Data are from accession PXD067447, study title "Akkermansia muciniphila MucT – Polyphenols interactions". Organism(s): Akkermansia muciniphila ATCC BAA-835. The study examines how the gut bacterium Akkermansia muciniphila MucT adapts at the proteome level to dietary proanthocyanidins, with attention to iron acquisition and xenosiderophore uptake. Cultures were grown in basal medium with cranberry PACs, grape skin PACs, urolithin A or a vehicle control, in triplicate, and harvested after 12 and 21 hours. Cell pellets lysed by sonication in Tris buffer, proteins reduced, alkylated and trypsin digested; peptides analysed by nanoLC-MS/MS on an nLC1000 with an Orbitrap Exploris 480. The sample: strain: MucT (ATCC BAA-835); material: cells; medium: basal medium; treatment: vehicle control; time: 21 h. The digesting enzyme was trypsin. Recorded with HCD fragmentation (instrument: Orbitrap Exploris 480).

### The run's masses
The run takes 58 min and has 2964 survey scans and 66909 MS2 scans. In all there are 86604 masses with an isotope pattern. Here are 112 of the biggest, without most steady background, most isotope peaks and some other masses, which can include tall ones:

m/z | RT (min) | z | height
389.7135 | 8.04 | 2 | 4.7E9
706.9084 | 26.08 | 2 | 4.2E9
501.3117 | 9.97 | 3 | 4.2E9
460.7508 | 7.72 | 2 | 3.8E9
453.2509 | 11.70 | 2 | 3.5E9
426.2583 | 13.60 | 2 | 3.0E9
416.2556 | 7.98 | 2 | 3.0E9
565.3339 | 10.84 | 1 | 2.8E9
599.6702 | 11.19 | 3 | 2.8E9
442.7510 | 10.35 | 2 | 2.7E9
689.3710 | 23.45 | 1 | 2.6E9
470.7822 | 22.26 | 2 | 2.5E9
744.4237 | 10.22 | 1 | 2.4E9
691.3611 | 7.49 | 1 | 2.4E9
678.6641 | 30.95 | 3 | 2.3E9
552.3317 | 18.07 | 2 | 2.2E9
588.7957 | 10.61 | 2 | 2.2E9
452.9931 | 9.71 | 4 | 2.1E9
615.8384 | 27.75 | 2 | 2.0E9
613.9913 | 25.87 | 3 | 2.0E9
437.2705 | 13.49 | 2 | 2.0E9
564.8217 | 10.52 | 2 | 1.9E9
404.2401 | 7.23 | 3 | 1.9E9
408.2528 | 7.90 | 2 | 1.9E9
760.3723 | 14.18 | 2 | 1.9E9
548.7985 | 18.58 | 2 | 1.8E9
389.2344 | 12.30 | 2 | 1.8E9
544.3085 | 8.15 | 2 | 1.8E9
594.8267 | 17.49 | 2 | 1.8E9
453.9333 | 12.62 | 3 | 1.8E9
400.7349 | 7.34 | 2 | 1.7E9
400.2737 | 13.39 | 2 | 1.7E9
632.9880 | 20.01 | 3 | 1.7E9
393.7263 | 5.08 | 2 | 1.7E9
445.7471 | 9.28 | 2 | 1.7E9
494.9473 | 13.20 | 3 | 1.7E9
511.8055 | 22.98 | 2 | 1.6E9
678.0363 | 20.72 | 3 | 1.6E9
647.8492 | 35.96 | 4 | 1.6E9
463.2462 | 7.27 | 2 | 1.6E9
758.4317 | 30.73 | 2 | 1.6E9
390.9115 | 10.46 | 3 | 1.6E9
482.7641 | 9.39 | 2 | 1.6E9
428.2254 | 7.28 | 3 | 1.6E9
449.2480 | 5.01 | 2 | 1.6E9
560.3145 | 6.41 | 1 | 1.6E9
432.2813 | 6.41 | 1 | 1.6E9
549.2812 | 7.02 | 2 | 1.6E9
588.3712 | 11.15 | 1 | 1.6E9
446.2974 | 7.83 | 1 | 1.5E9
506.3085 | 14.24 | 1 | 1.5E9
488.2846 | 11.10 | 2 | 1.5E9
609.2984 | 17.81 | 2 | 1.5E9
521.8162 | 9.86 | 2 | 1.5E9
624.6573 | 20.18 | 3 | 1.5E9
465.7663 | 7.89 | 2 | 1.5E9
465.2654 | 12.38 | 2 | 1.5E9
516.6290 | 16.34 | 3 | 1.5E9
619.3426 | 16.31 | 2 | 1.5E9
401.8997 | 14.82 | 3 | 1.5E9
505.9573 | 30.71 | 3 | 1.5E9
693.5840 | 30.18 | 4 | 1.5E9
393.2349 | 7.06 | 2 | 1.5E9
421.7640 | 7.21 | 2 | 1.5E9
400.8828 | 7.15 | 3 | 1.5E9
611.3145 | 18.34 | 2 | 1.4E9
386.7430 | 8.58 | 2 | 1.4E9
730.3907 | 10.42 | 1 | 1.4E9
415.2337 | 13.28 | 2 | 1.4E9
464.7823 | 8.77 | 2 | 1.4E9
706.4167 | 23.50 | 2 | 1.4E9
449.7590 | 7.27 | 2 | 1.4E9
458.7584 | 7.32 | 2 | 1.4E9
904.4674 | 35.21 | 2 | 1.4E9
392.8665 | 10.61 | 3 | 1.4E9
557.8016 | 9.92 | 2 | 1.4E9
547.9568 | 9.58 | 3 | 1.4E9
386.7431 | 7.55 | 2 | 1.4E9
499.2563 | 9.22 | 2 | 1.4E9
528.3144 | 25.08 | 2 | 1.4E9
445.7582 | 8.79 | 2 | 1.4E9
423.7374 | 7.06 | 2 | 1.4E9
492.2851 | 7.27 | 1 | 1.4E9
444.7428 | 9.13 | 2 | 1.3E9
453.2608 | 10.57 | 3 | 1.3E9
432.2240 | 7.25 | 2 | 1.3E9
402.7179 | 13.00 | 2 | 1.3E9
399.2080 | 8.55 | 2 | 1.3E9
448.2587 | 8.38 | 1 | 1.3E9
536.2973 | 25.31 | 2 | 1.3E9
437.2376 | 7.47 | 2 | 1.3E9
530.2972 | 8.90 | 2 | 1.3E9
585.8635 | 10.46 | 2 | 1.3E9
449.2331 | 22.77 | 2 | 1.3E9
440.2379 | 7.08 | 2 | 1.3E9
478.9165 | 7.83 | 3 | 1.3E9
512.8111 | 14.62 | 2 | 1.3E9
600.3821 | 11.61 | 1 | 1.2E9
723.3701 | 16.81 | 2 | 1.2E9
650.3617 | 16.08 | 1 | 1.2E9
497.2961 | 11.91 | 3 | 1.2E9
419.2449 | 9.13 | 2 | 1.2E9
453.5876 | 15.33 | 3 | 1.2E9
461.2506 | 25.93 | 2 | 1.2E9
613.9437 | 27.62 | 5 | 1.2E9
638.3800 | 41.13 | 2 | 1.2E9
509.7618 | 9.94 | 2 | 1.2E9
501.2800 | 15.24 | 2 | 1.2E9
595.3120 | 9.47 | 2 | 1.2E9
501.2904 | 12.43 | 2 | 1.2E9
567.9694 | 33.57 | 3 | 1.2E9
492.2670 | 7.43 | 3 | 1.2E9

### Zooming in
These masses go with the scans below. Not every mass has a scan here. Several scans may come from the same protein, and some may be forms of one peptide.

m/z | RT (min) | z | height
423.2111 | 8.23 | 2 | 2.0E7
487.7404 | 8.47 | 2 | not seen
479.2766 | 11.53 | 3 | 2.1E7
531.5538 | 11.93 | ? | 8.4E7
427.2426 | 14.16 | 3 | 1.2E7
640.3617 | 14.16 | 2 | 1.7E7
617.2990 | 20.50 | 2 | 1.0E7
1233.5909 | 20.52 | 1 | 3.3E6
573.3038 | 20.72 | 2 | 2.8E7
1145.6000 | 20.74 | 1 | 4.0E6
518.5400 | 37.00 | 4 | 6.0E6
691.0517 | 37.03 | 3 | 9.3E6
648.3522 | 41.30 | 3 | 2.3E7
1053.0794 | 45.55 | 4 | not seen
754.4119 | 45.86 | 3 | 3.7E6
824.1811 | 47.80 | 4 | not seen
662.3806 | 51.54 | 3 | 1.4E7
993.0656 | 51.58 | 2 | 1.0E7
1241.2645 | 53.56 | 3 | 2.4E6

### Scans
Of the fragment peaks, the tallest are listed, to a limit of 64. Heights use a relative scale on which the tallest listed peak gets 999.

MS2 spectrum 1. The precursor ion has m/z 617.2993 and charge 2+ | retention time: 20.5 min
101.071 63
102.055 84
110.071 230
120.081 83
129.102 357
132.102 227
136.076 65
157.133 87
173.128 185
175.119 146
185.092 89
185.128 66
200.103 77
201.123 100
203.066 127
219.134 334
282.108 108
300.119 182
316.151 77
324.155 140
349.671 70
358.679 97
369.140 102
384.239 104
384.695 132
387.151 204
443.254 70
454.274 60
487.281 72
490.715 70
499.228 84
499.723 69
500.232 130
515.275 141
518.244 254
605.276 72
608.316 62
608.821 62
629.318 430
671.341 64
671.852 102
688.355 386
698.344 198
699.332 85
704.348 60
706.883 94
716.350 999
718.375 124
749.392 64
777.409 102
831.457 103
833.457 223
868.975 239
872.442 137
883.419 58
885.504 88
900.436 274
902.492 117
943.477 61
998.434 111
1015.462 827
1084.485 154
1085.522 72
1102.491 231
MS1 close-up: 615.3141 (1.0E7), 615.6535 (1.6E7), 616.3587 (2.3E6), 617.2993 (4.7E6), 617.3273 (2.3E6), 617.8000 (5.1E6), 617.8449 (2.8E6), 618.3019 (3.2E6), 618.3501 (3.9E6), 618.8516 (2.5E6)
Explained peaks: 132.102 (y1 +I), 219.134 (y2 +S), 518.244 (y5 +PSD), 605.276 (y6 +S), 384.239 (b3 +RLN), 515.275 (b4 +M), 629.318 (b5 +N), 716.350 (b6 +S), 358.679 (b6^2), 900.436 (b8 +PS), 1015.462 (b9 +D), 1102.491 (b10 +S), 201.123 (y2-H2O), 316.151 (y3-H2O), 500.232 (y5-H2O), 698.344 (b6-H2O), 349.671 (b6-H2O^2), 998.434 (b9-NH3), 499.228 (b9-H2O^2), 499.723 (b9-NH3^2), 1084.485 (b10-H2O), 487.281 (a4), 688.355 (a6), 872.442 (a8), 185.092 (internal-SP), 203.066 (internal-SD), 282.108 (internal-PSD-H2O), 300.119 (internal-PSD), 387.151 (internal-SPSD)
Proposed peptide: RLNMNSPSDSI
Match confidence: 0.99

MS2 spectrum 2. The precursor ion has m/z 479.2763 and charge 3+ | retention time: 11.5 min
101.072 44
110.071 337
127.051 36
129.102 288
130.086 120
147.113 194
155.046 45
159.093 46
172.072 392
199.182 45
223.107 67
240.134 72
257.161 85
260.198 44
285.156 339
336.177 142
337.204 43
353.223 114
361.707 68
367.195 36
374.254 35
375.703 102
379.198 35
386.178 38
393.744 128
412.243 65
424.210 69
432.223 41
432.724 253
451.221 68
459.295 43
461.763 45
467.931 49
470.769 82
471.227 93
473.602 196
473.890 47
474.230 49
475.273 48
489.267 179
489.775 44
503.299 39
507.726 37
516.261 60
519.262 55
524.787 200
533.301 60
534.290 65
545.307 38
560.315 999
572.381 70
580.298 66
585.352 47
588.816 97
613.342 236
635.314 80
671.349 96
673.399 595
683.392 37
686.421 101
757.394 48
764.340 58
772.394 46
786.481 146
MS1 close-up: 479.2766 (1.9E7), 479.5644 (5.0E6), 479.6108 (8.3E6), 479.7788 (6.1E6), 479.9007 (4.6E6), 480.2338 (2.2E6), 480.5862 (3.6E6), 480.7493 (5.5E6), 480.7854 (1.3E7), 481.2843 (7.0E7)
Explained peaks: 147.113 (y1 +K), 260.198 (y2 +I), 459.295 (y4 +AQ), 572.381 (y5 +L), 686.421 (y6 +N), 412.243 (y7^2 +H), 613.342 (b6), 375.703 (b7^2 +H), 432.724 (b8^2 +N), 489.267 (b9^2 +L), 524.787 (b10^2 +A), 588.816 (b11^2 +Q), 129.102 (y1-H2O), 130.086 (y1-NH3), 367.195 (b7-NH3^2), 424.210 (b8-NH3^2), 580.298 (b11-NH3^2), 585.352 (a6), 473.602 (precursor-NH3^3), 101.072 (Q immonium), 110.071 (H immonium)
Proposed peptide: RVGVSNHNLAQIK
Match confidence: 0.99

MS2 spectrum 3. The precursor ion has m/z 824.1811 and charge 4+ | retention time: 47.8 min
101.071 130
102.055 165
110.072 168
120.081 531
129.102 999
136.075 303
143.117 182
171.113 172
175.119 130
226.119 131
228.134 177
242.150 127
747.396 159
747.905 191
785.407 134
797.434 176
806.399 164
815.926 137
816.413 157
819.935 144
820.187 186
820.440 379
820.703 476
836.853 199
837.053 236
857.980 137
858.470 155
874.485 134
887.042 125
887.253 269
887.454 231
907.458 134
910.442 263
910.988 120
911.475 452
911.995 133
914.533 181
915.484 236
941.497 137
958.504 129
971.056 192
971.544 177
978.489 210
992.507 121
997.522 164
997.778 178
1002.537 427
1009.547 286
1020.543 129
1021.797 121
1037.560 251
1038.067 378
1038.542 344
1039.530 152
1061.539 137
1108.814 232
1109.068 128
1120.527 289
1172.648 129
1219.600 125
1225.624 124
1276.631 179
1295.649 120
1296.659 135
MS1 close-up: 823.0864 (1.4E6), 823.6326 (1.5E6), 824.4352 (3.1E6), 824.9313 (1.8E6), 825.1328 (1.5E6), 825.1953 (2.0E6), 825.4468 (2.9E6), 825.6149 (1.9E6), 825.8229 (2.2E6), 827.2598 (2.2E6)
Explained peaks: 175.119 (y1 +R), 910.442 (y9), 1038.542 (y10 +K), 1295.649 (y12 +AW), 747.396 (y14^2 +VV), 910.988 (y17^2 +DLV), 1037.560 (y20^2 +GPV), 228.134 (b2 +IN), 1120.527 (b9), 1219.600 (b10 +V), 1276.631 (b11 +G), 941.497 (b17-NH3^2), 102.055 (E immonium), 120.081 (F immonium), 136.075 (Y immonium), 1038.067 (y20^2 13C), 1296.659 (y12 13C)
Proposed peptide: INVYRDTEEVGPVDLVVVAWKSTANAGFSR with an M+1 precursor
Match confidence: 0.90

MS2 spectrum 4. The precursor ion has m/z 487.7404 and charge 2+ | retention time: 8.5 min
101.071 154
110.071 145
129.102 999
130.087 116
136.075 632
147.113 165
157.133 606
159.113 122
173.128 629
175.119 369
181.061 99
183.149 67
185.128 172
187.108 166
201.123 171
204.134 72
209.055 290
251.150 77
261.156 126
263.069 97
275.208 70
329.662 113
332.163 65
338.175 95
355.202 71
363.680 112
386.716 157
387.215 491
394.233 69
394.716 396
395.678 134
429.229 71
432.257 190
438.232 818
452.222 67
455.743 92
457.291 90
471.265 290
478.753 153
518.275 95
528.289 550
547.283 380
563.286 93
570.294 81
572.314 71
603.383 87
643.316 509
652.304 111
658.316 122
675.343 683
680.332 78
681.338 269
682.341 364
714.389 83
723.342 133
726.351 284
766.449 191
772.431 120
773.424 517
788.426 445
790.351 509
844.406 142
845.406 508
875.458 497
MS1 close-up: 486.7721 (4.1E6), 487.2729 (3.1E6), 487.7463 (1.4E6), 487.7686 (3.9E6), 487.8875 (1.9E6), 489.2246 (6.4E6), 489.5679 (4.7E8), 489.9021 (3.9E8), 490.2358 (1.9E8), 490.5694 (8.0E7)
Explained peaks: 471.265 (y4), 528.289 (y5 +G), 643.316 (y6 +D), 790.351 (y7 +M[Oxidation]), 395.678 (y7^2), 452.222 (y8^2 +I), 185.128 (b2 +AI), 332.163 (b3 +M[Oxidation]), 726.351 (y7-CH4SO), 363.680 (y7-CH4SO^2), 157.133 (a2), 455.743 (precursor-CH4SO^2), 101.071 (Q immonium)
Proposed peptide: AIM[Oxidation]DGPARQ
Match confidence: 0.99

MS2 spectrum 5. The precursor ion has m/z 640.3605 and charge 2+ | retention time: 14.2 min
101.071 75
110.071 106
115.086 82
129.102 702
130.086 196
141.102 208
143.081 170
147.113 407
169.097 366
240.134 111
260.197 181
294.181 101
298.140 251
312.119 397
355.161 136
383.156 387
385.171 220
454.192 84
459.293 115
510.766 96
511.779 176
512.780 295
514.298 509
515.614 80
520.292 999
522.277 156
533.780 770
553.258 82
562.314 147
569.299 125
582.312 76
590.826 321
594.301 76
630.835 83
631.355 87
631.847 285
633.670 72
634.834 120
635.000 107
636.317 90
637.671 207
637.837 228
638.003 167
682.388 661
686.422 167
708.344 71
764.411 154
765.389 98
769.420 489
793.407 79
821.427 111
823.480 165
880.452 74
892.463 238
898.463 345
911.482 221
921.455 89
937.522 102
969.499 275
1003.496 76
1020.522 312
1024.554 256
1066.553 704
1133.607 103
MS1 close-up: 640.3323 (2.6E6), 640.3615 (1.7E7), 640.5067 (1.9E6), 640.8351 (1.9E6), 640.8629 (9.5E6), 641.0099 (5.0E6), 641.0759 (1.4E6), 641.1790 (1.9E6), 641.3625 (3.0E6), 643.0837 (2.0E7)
Against scan 2, the neutral mass is about 156.10 Da lighter. Shared peaks include scan 2's y1, y2, y4 and y6. Moved by the same mass, divided by the ion's charge: scan 2's b11^2 to 510.766 (b10^2 here).
Explained peaks: 147.113 (y1 +K), 260.197 (y2 +I), 459.293 (y4 +AQ), 686.422 (y6 +NL), 823.480 (y7 +H), 937.522 (y8 +N), 1024.554 (y9 +S), 512.780 (y9^2), 562.314 (y10^2 +V), 590.826 (y11^2 +G), 594.301 (b6), 708.344 (b7 +N), 821.427 (b8 +L), 892.463 (b9 +A), 1020.522 (b10 +Q), 510.766 (b10^2), 1133.607 (b11 +I), 130.086 (y1-NH3), 582.312 (y11-NH3^2), 1003.496 (b10-NH3), 129.102 (a2), 631.355 (precursor-H2O^2), 631.847 (precursor-NH3^2), 101.071 (Q immonium), 110.071 (H immonium)
Proposed peptide: VGVSNHNLAQIK
Match confidence: 0.99

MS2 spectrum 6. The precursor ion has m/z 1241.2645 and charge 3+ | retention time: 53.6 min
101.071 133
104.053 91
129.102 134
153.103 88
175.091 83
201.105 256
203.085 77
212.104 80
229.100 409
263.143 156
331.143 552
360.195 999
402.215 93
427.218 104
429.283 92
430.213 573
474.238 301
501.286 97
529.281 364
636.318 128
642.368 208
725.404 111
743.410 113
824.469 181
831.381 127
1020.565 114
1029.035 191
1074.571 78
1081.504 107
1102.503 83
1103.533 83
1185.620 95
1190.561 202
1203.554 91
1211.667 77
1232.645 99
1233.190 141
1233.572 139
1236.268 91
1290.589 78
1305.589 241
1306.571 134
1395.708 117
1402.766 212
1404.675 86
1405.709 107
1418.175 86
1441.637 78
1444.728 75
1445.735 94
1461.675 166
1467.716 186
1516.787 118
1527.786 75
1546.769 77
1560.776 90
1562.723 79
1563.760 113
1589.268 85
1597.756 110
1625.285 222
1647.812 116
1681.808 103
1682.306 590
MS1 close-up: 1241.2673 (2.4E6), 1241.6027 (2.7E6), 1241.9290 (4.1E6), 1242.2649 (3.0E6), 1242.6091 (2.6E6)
Explained peaks: 263.143 (y2 +MI), 360.195 (y3 +P), 474.238 (y4 +N), 1190.561 (y10), 1305.589 (y11 +D), 1404.675 (y12 +V), 1461.675 (y13 +G), 1562.723 (y14 +T), 203.085 (b2 +AM), 331.143 (b3 +Q), 430.213 (b4 +V), 529.281 (b5 +V), 642.368 (b6 +L), 743.410 (b7 +T), 1185.620 (b11), 1681.808 (b31^2), 725.404 (b7-H2O), 824.469 (b8-H2O), 175.091 (a2), 402.215 (a4), 501.286 (a5), 201.105 (internal-PM-CO), 212.104 (internal-NP), 229.100 (internal-PM), 101.071 (Q immonium), 104.053 (M immonium)
Proposed peptide: AMQVVLTVDEVKMLEDAAESTGVDTRGSWENPMI
Match confidence: 0.90

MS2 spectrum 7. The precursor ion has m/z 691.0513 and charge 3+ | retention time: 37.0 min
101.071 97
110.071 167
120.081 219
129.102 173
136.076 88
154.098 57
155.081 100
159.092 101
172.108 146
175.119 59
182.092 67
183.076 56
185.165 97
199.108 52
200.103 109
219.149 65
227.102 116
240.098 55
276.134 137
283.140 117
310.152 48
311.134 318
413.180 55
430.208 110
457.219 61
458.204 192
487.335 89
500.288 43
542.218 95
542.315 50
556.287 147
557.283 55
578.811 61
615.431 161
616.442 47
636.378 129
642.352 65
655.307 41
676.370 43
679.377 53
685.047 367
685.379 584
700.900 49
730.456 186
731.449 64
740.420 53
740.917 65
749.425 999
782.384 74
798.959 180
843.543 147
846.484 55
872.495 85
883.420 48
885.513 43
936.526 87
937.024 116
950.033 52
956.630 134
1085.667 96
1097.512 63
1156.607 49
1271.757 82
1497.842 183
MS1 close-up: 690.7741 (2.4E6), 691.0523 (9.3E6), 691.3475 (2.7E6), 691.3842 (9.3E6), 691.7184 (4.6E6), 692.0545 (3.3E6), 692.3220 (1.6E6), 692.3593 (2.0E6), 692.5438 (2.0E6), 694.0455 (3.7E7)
Explained peaks: 487.335 (y4), 615.431 (y5 +K), 730.456 (y6 +D), 843.543 (y7 +L), 956.630 (y8 +L), 1085.667 (y9 +E), 1271.757 (y10 +W), 636.378 (y10^2), 700.900 (y11^2 +E), 1497.842 (y12 +P), 749.425 (y12^2), 798.959 (y13^2 +V), 872.495 (y14^2 +F), 936.526 (y16^2 +GA), 200.103 (b2 +QA), 129.102 (y1-H2O), 740.420 (y12-H2O^2), 740.917 (y12-NH3^2), 182.092 (b2-H2O), 183.076 (b2-NH3), 240.098 (b3-NH3), 310.152 (b4-H2O), 311.134 (b4-NH3), 457.219 (b5-H2O), 458.204 (b5-NH3), 556.287 (b6-H2O), 782.384 (b8-H2O), 1097.512 (b10-H2O), 101.071 (a1), 172.108 (a2), 685.047 (precursor-H2O^3), 685.379 (precursor-NH3^3), 199.108 (internal-PE-CO), 227.102 (internal-PE), 276.134 (internal-GAF), 413.180 (internal-PEW), 655.307 (internal-PEWEL), 120.081 (F immonium), 159.092 (W immonium), 937.024 (y16^2 13C)
Proposed peptide: QAGAFVPEWELLDKAIRK
Match confidence: 0.99

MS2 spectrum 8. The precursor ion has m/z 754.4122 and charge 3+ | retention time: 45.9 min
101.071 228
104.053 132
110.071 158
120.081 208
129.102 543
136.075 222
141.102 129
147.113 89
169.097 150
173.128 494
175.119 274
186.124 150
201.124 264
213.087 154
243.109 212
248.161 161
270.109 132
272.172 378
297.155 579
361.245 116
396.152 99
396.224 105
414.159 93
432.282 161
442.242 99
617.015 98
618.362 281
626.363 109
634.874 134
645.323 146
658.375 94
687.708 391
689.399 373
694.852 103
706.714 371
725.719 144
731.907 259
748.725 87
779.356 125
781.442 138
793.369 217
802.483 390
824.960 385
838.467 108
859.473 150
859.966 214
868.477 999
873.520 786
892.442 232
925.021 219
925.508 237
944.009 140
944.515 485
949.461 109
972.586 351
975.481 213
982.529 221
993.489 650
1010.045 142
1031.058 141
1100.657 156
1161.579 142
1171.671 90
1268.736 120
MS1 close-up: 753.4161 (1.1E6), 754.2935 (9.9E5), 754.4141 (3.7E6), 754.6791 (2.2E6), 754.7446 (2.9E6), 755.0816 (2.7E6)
Explained peaks: 147.113 (y1 +K), 248.161 (y2 +T), 361.245 (y3 +I), 432.282 (y4 +A), 618.362 (y5 +W), 689.399 (y6 +A), 802.483 (y7 +L), 873.520 (y8 +A), 972.586 (y9 +V), 1100.657 (y10 +Q), 1268.736 (y12 +PA), 634.874 (y12^2), 1031.058 (y19^2), 687.708 (y19^3), 201.124 (b2 +TV), 779.356 (b7), 892.442 (b8 +I), 993.489 (b9 +T), 1161.579 (b11 +PA), 645.323 (b12^2 +Q), 694.852 (b13^2 +V), 129.102 (y1-H2O), 626.363 (y12-NH3^2), 975.481 (b9-H2O), 173.128 (a2), 141.102 (internal-PA-CO), 169.097 (internal-PA), 297.155 (internal-PAQ), 396.224 (internal-PAQV), 442.242 (internal-ALAW), 101.071 (Q immonium), 136.075 (Y immonium)
Proposed peptide: TVGDKYDITPAQVALAWAITK
Match confidence: 0.99

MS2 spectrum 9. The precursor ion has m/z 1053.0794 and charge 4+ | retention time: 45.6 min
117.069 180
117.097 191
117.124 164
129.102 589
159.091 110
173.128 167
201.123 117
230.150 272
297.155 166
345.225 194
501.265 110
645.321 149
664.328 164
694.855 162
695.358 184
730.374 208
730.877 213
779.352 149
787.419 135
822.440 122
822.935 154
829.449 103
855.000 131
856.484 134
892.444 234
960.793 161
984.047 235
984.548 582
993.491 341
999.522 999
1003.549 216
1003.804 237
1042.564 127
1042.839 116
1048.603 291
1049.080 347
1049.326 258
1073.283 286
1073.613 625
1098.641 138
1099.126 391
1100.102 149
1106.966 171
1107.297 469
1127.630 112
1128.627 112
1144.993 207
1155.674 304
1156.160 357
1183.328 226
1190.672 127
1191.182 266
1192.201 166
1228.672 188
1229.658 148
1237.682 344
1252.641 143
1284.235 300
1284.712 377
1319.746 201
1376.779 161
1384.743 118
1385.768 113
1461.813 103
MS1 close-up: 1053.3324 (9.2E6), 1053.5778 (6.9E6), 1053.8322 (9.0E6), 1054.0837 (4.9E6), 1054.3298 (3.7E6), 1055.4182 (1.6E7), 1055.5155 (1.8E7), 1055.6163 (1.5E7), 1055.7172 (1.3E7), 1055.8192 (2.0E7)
Relative to scan 8, this peptide measures about 1948.07 Da heavier. Shared peaks include scan 8's b2, b7, b8, b9, b12^2 and b13^2.
Explained peaks: 345.225 (y3 +AVR), 999.522 (y9), 1127.630 (y10 +K), 1228.672 (y11 +T), 1384.743 (y13 +GV), 984.047 (y19^2), 1098.641 (y21^2 +TK), 1190.672 (y23^2 +AI), 201.123 (b2 +TV), 501.265 (b5 +GDK), 664.328 (b6 +Y), 779.352 (b7 +D), 892.444 (b8 +I), 993.491 (b9 +T), 645.321 (b12^2 +PAQ), 694.855 (b13^2 +V), 730.374 (b14^2 +A), 822.440 (b16^2 +LA), 173.128 (a2), 230.150 (a3), 297.155 (internal-PAQ), 159.091 (W immonium), 695.358 (b13^2 13C), 730.877 (b14^2 13C), 822.935 (b16^2 13C), 1128.627 (y10 13C), 1191.182 (y23^2 13C)
Proposed peptide: TVGDKYDITPAQVALAWAITKGTTPIIGVTKPSQVQDAVR
Match confidence: 0.90

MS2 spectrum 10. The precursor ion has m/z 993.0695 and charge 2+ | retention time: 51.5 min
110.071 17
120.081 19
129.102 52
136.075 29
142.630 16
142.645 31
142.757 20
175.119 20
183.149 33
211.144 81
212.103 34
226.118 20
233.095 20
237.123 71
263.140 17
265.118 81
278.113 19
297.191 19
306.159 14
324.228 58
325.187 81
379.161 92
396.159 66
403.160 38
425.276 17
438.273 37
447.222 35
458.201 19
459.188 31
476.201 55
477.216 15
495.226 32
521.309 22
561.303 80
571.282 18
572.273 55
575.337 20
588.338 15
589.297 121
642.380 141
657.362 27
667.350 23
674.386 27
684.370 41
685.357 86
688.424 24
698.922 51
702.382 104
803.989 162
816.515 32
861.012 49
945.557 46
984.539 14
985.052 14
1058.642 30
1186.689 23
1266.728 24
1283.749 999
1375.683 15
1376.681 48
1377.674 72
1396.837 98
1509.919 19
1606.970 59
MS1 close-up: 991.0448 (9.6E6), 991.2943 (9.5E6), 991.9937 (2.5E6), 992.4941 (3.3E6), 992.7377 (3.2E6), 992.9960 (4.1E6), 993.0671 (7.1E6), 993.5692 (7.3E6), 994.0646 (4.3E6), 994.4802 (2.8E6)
Explained peaks: 175.119 (y1 +R), 306.159 (y2 +M), 575.337 (y5 +VAV), 688.424 (y6 +L), 816.515 (y7 +K), 945.557 (y8 +E), 1058.642 (y9 +I), 1186.689 (y10 +Q), 1283.749 (y11 +P), 642.380 (y11^2), 1396.837 (y12 +L), 698.922 (y12^2), 1509.919 (y13 +L), 1606.970 (y14 +P), 803.989 (y14^2), 861.012 (y15^2 +N), 265.118 (b2 +TY), 379.161 (b3 +N), 589.297 (b5 +PL), 702.382 (b6 +L), 521.309 (y9-NH3^2), 1266.728 (y11-NH3), 458.201 (b4-H2O), 459.188 (b4-NH3), 571.282 (b5-H2O), 572.273 (b5-NH3), 684.370 (b6-H2O), 685.357 (b6-NH3), 237.123 (a2), 561.303 (a5), 674.386 (a6), 183.149 (internal-PL-CO), 211.144 (internal-PL), 212.103 (internal-NP), 226.118 (internal-PQ), 278.113 (internal-YN), 324.228 (internal-PLL), 325.187 (internal-NPL), 438.273 (internal-NPLL), 136.075 (Y immonium)
Proposed peptide: TYNPLLPQIEKLVAVMR
Match confidence: 0.99

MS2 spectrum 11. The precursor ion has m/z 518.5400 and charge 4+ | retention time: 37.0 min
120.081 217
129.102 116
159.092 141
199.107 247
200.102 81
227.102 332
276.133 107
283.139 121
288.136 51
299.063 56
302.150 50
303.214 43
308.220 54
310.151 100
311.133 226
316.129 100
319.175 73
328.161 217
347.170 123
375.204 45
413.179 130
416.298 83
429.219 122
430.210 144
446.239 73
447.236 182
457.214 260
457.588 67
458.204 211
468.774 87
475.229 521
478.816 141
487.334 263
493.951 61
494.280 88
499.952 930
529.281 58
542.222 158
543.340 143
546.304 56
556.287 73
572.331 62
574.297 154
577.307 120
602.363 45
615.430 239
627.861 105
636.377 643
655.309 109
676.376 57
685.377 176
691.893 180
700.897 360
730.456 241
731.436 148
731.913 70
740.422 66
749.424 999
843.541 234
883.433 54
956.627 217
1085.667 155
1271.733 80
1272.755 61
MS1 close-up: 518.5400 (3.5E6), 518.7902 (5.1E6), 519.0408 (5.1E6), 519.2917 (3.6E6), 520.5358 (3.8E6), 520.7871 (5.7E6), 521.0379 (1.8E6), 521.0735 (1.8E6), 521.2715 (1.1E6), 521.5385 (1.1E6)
Same neutral mass as scan 7, at another charge and at about the same time. Recurring here: scan 7's y5, y6, y7, y8, y9, y10^2, y11^2 and y12^2.
Explained peaks: 303.214 (y2 +RK), 416.298 (y3 +I), 487.334 (y4 +A), 615.430 (y5 +K), 308.220 (y5^2), 730.456 (y6 +D), 843.541 (y7 +L), 956.627 (y8 +L), 478.816 (y8^2), 1085.667 (y9 +E), 543.340 (y9^2), 636.377 (y10^2 +W), 700.897 (y11^2 +E), 749.424 (y12^2 +P), 499.952 (y12^3), 200.102 (b2 +QA), 328.161 (b4 +GA), 475.229 (b5 +F), 574.297 (b6 +V), 129.102 (y1-H2O), 627.861 (y10-NH3^2), 691.893 (y11-H2O^2), 740.422 (y12-H2O^2), 310.151 (b4-H2O), 311.133 (b4-NH3), 457.214 (b5-H2O), 458.204 (b5-NH3), 556.287 (b6-H2O), 447.236 (a5), 546.304 (a6), 199.107 (internal-PE-CO), 227.102 (internal-PE), 276.133 (internal-GAF), 288.136 (internal-EW-CO), 316.129 (internal-EW), 347.170 (internal-AGAF), 375.204 (internal-GAFV), 413.179 (internal-PEW), 542.222 (internal-PEWE), 655.309 (internal-PEWEL), 120.081 (F immonium), 159.092 (W immonium)
Proposed peptide: QAGAFVPEWELLDKAIRK
Match confidence: 0.99

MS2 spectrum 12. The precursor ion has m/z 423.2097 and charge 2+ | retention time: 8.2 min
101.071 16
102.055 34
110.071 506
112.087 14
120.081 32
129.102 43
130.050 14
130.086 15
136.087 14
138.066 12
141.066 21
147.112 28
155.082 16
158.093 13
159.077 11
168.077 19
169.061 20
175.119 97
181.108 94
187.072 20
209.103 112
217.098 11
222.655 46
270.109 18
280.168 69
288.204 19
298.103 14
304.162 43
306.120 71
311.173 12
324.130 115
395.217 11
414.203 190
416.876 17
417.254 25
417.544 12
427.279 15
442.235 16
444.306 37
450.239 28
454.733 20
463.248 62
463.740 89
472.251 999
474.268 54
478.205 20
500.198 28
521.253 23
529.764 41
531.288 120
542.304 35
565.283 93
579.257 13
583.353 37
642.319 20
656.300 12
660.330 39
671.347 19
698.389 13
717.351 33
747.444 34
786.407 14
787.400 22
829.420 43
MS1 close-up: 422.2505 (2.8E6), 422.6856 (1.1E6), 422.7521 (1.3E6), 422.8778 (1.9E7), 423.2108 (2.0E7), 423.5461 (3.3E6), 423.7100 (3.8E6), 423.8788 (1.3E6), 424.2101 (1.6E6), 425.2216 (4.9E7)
Explained peaks: 175.119 (y1 +R), 304.162 (y2 +E), 474.268 (y4 +GI), 531.288 (y5 +G), 660.330 (y6 +E), 717.351 (y7 +G), 642.319 (y6-H2O), 168.077 (b2-H2O), 169.061 (b2-NH3), 298.103 (b3-NH3), 101.071 (a1), 158.093 (a2), 414.203 (precursor-H2O^2), 102.055 (E immonium), 112.087 (R-NH3 immonium)
Proposed peptide: QGEGGIER
Match confidence: 0.99

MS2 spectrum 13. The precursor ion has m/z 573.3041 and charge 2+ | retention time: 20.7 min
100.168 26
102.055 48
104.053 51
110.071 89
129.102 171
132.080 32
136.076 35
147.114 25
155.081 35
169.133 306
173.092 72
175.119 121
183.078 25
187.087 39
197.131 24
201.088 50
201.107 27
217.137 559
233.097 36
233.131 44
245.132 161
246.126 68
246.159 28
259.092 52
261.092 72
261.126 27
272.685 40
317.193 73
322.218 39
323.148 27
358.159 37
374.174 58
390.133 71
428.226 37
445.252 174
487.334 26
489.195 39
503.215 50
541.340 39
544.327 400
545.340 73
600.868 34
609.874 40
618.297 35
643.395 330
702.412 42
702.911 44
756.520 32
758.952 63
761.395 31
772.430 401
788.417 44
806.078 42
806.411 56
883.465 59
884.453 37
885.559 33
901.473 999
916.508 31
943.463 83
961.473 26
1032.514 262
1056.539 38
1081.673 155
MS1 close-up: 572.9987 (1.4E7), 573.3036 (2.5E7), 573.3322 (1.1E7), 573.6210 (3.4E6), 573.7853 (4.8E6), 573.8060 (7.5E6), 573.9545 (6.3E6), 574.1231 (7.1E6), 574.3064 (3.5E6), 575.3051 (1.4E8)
Explained peaks: 175.119 (y1 +R), 246.159 (y2 +A), 317.193 (y3 +A), 445.252 (y4 +Q), 772.430 (y7 +EVV), 901.473 (y8 +E), 1032.514 (y9 +M), 245.132 (b2 +IM), 374.174 (b3 +E), 503.215 (b4 +E), 428.226 (y4-NH3), 883.465 (y8-H2O), 884.453 (y8-NH3), 217.137 (a2), 233.097 (internal-ME-CO), 259.092 (internal-EE), 261.092 (internal-ME), 358.159 (internal-EEV), 390.133 (internal-MEE), 102.055 (E immonium), 104.053 (M immonium)
Proposed peptide: IMEEVVQAAR
Match confidence: 0.99

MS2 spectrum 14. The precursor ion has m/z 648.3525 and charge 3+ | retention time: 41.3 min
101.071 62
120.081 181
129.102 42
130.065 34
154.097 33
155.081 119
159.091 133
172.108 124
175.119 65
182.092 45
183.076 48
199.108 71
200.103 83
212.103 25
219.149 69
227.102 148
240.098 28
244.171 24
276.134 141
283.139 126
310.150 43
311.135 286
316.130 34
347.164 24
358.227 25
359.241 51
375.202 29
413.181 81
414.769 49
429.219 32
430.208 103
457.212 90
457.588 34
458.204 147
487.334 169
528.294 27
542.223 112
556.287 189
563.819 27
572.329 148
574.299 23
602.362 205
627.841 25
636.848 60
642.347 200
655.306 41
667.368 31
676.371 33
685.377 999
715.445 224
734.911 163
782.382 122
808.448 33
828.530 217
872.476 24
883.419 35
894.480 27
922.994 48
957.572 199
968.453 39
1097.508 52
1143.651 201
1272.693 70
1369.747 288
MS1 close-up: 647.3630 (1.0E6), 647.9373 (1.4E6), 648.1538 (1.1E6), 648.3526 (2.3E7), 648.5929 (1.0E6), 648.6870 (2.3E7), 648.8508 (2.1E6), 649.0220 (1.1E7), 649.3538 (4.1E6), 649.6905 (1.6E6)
Compared with scan 11, this peptide measures about 128.10 Da lighter. Recurring here: that scan's b2 and b6. Moved by the same mass, divided by the ion's charge: that scan's y2 to 175.119 (y1 here), y4 to 359.241 (y3 here), y5 to 487.334 (y4 here), y5^2 to 244.171 (y4^2 here), y6 to 602.362 (y5 here).
Explained peaks: 175.119 (y1 +R), 359.241 (y3 +AI), 487.334 (y4 +K), 244.171 (y4^2), 602.362 (y5 +D), 715.445 (y6 +L), 358.227 (y6^2), 828.530 (y7 +L), 414.769 (y7^2), 957.572 (y8 +E), 1143.651 (y9 +W), 572.329 (y9^2), 1272.693 (y10 +E), 636.848 (y10^2), 1369.747 (y11 +P), 685.377 (y11^2), 734.911 (y12^2 +V), 808.448 (y13^2 +F), 872.476 (y15^2 +GA), 200.103 (b2 +QA), 574.299 (b6), 563.819 (y9-NH3^2), 627.841 (y10-H2O^2), 676.371 (y11-H2O^2), 182.092 (b2-H2O), 183.076 (b2-NH3), 240.098 (b3-NH3), 310.150 (b4-H2O), 311.135 (b4-NH3), 458.204 (b5-NH3), 556.287 (b6-H2O), 782.382 (b8-H2O), 968.453 (b9-H2O), 1097.508 (b10-H2O), 101.071 (a1), 172.108 (a2), 642.347 (precursor-H2O^3), 199.108 (internal-PE-CO), 227.102 (internal-PE), 276.134 (internal-GAF), 316.130 (internal-EW), 375.202 (internal-GAFV), 413.181 (internal-PEW), 542.223 (internal-PEWE), 655.306 (internal-PEWEL), 120.081 (F immonium), 159.091 (W immonium)
Proposed peptide: QAGAFVPEWELLDKAIR
Match confidence: 0.99

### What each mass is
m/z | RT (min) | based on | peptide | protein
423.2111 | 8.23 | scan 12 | QGEGGIER | Phosphate transporter (B2UM10)
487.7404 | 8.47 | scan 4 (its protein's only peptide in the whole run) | AIM[Oxidation]DGPARQ | RND efflux system, outer membrane lipoprotein, NodT family (B2UP82) (rests on one peptide)
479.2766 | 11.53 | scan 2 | RVGVSNHNLAQIK | Aldo/keto reductase (B2UN14)
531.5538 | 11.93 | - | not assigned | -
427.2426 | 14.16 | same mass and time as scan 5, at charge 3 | VGVSNHNLAQIK | Aldo/keto reductase (B2UN14)
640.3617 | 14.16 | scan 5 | VGVSNHNLAQIK | Aldo/keto reductase (B2UN14)
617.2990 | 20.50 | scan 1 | RLNMNSPSDSI | 2-dehydropantoate 2-reductase (B2UN62)
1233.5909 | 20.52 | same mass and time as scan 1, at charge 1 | RLNMNSPSDSI | 2-dehydropantoate 2-reductase (B2UN62)
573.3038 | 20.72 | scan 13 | IMEEVVQAAR | 2-dehydropantoate 2-reductase (B2UN62)
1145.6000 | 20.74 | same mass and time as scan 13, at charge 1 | IMEEVVQAAR | 2-dehydropantoate 2-reductase (B2UN62)
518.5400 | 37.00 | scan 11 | QAGAFVPEWELLDKAIRK | 2-dehydropantoate 2-reductase (B2UN62)
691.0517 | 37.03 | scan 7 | QAGAFVPEWELLDKAIRK | 2-dehydropantoate 2-reductase (B2UN62)
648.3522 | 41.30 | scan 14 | QAGAFVPEWELLDKAIR | 2-dehydropantoate 2-reductase (B2UN62)
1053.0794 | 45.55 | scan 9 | TVGDKYDITPAQVALAWAITKGTTPIIGVTKPSQVQDAVR | Aldo/keto reductase (B2UN14)
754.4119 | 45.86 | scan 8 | TVGDKYDITPAQVALAWAITK | Aldo/keto reductase (B2UN14)
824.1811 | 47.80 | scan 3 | INVYRDTEEVGPVDLVVVAWKSTANAGFSR with an M+1 precursor | 2-dehydropantoate 2-reductase (B2UN62)
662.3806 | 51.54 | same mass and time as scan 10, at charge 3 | TYNPLLPQIEKLVAVMR | Aldo/keto reductase (B2UN14)
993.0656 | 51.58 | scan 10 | TYNPLLPQIEKLVAVMR | Aldo/keto reductase (B2UN14)
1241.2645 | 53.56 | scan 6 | AMQVVLTVDEVKMLEDAAESTGVDTRGSWENPMI | Aldo/keto reductase (B2UN14)

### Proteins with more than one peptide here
- Scans 1, 3, 7, 11, 13 and 14: 5 peptides of 2-dehydropantoate 2-reductase (Amuc_1859, B2UN62). These scans cover residues 56-85, 221-230 and 283-311 of its 311 residues.
- Scans 2, 5, 6, 8, 9 and 10: 6 peptides of Aldo/keto reductase (Amuc_1807, B2UN14). These scans cover residues 139-151 and 224-314 of its 314 residues.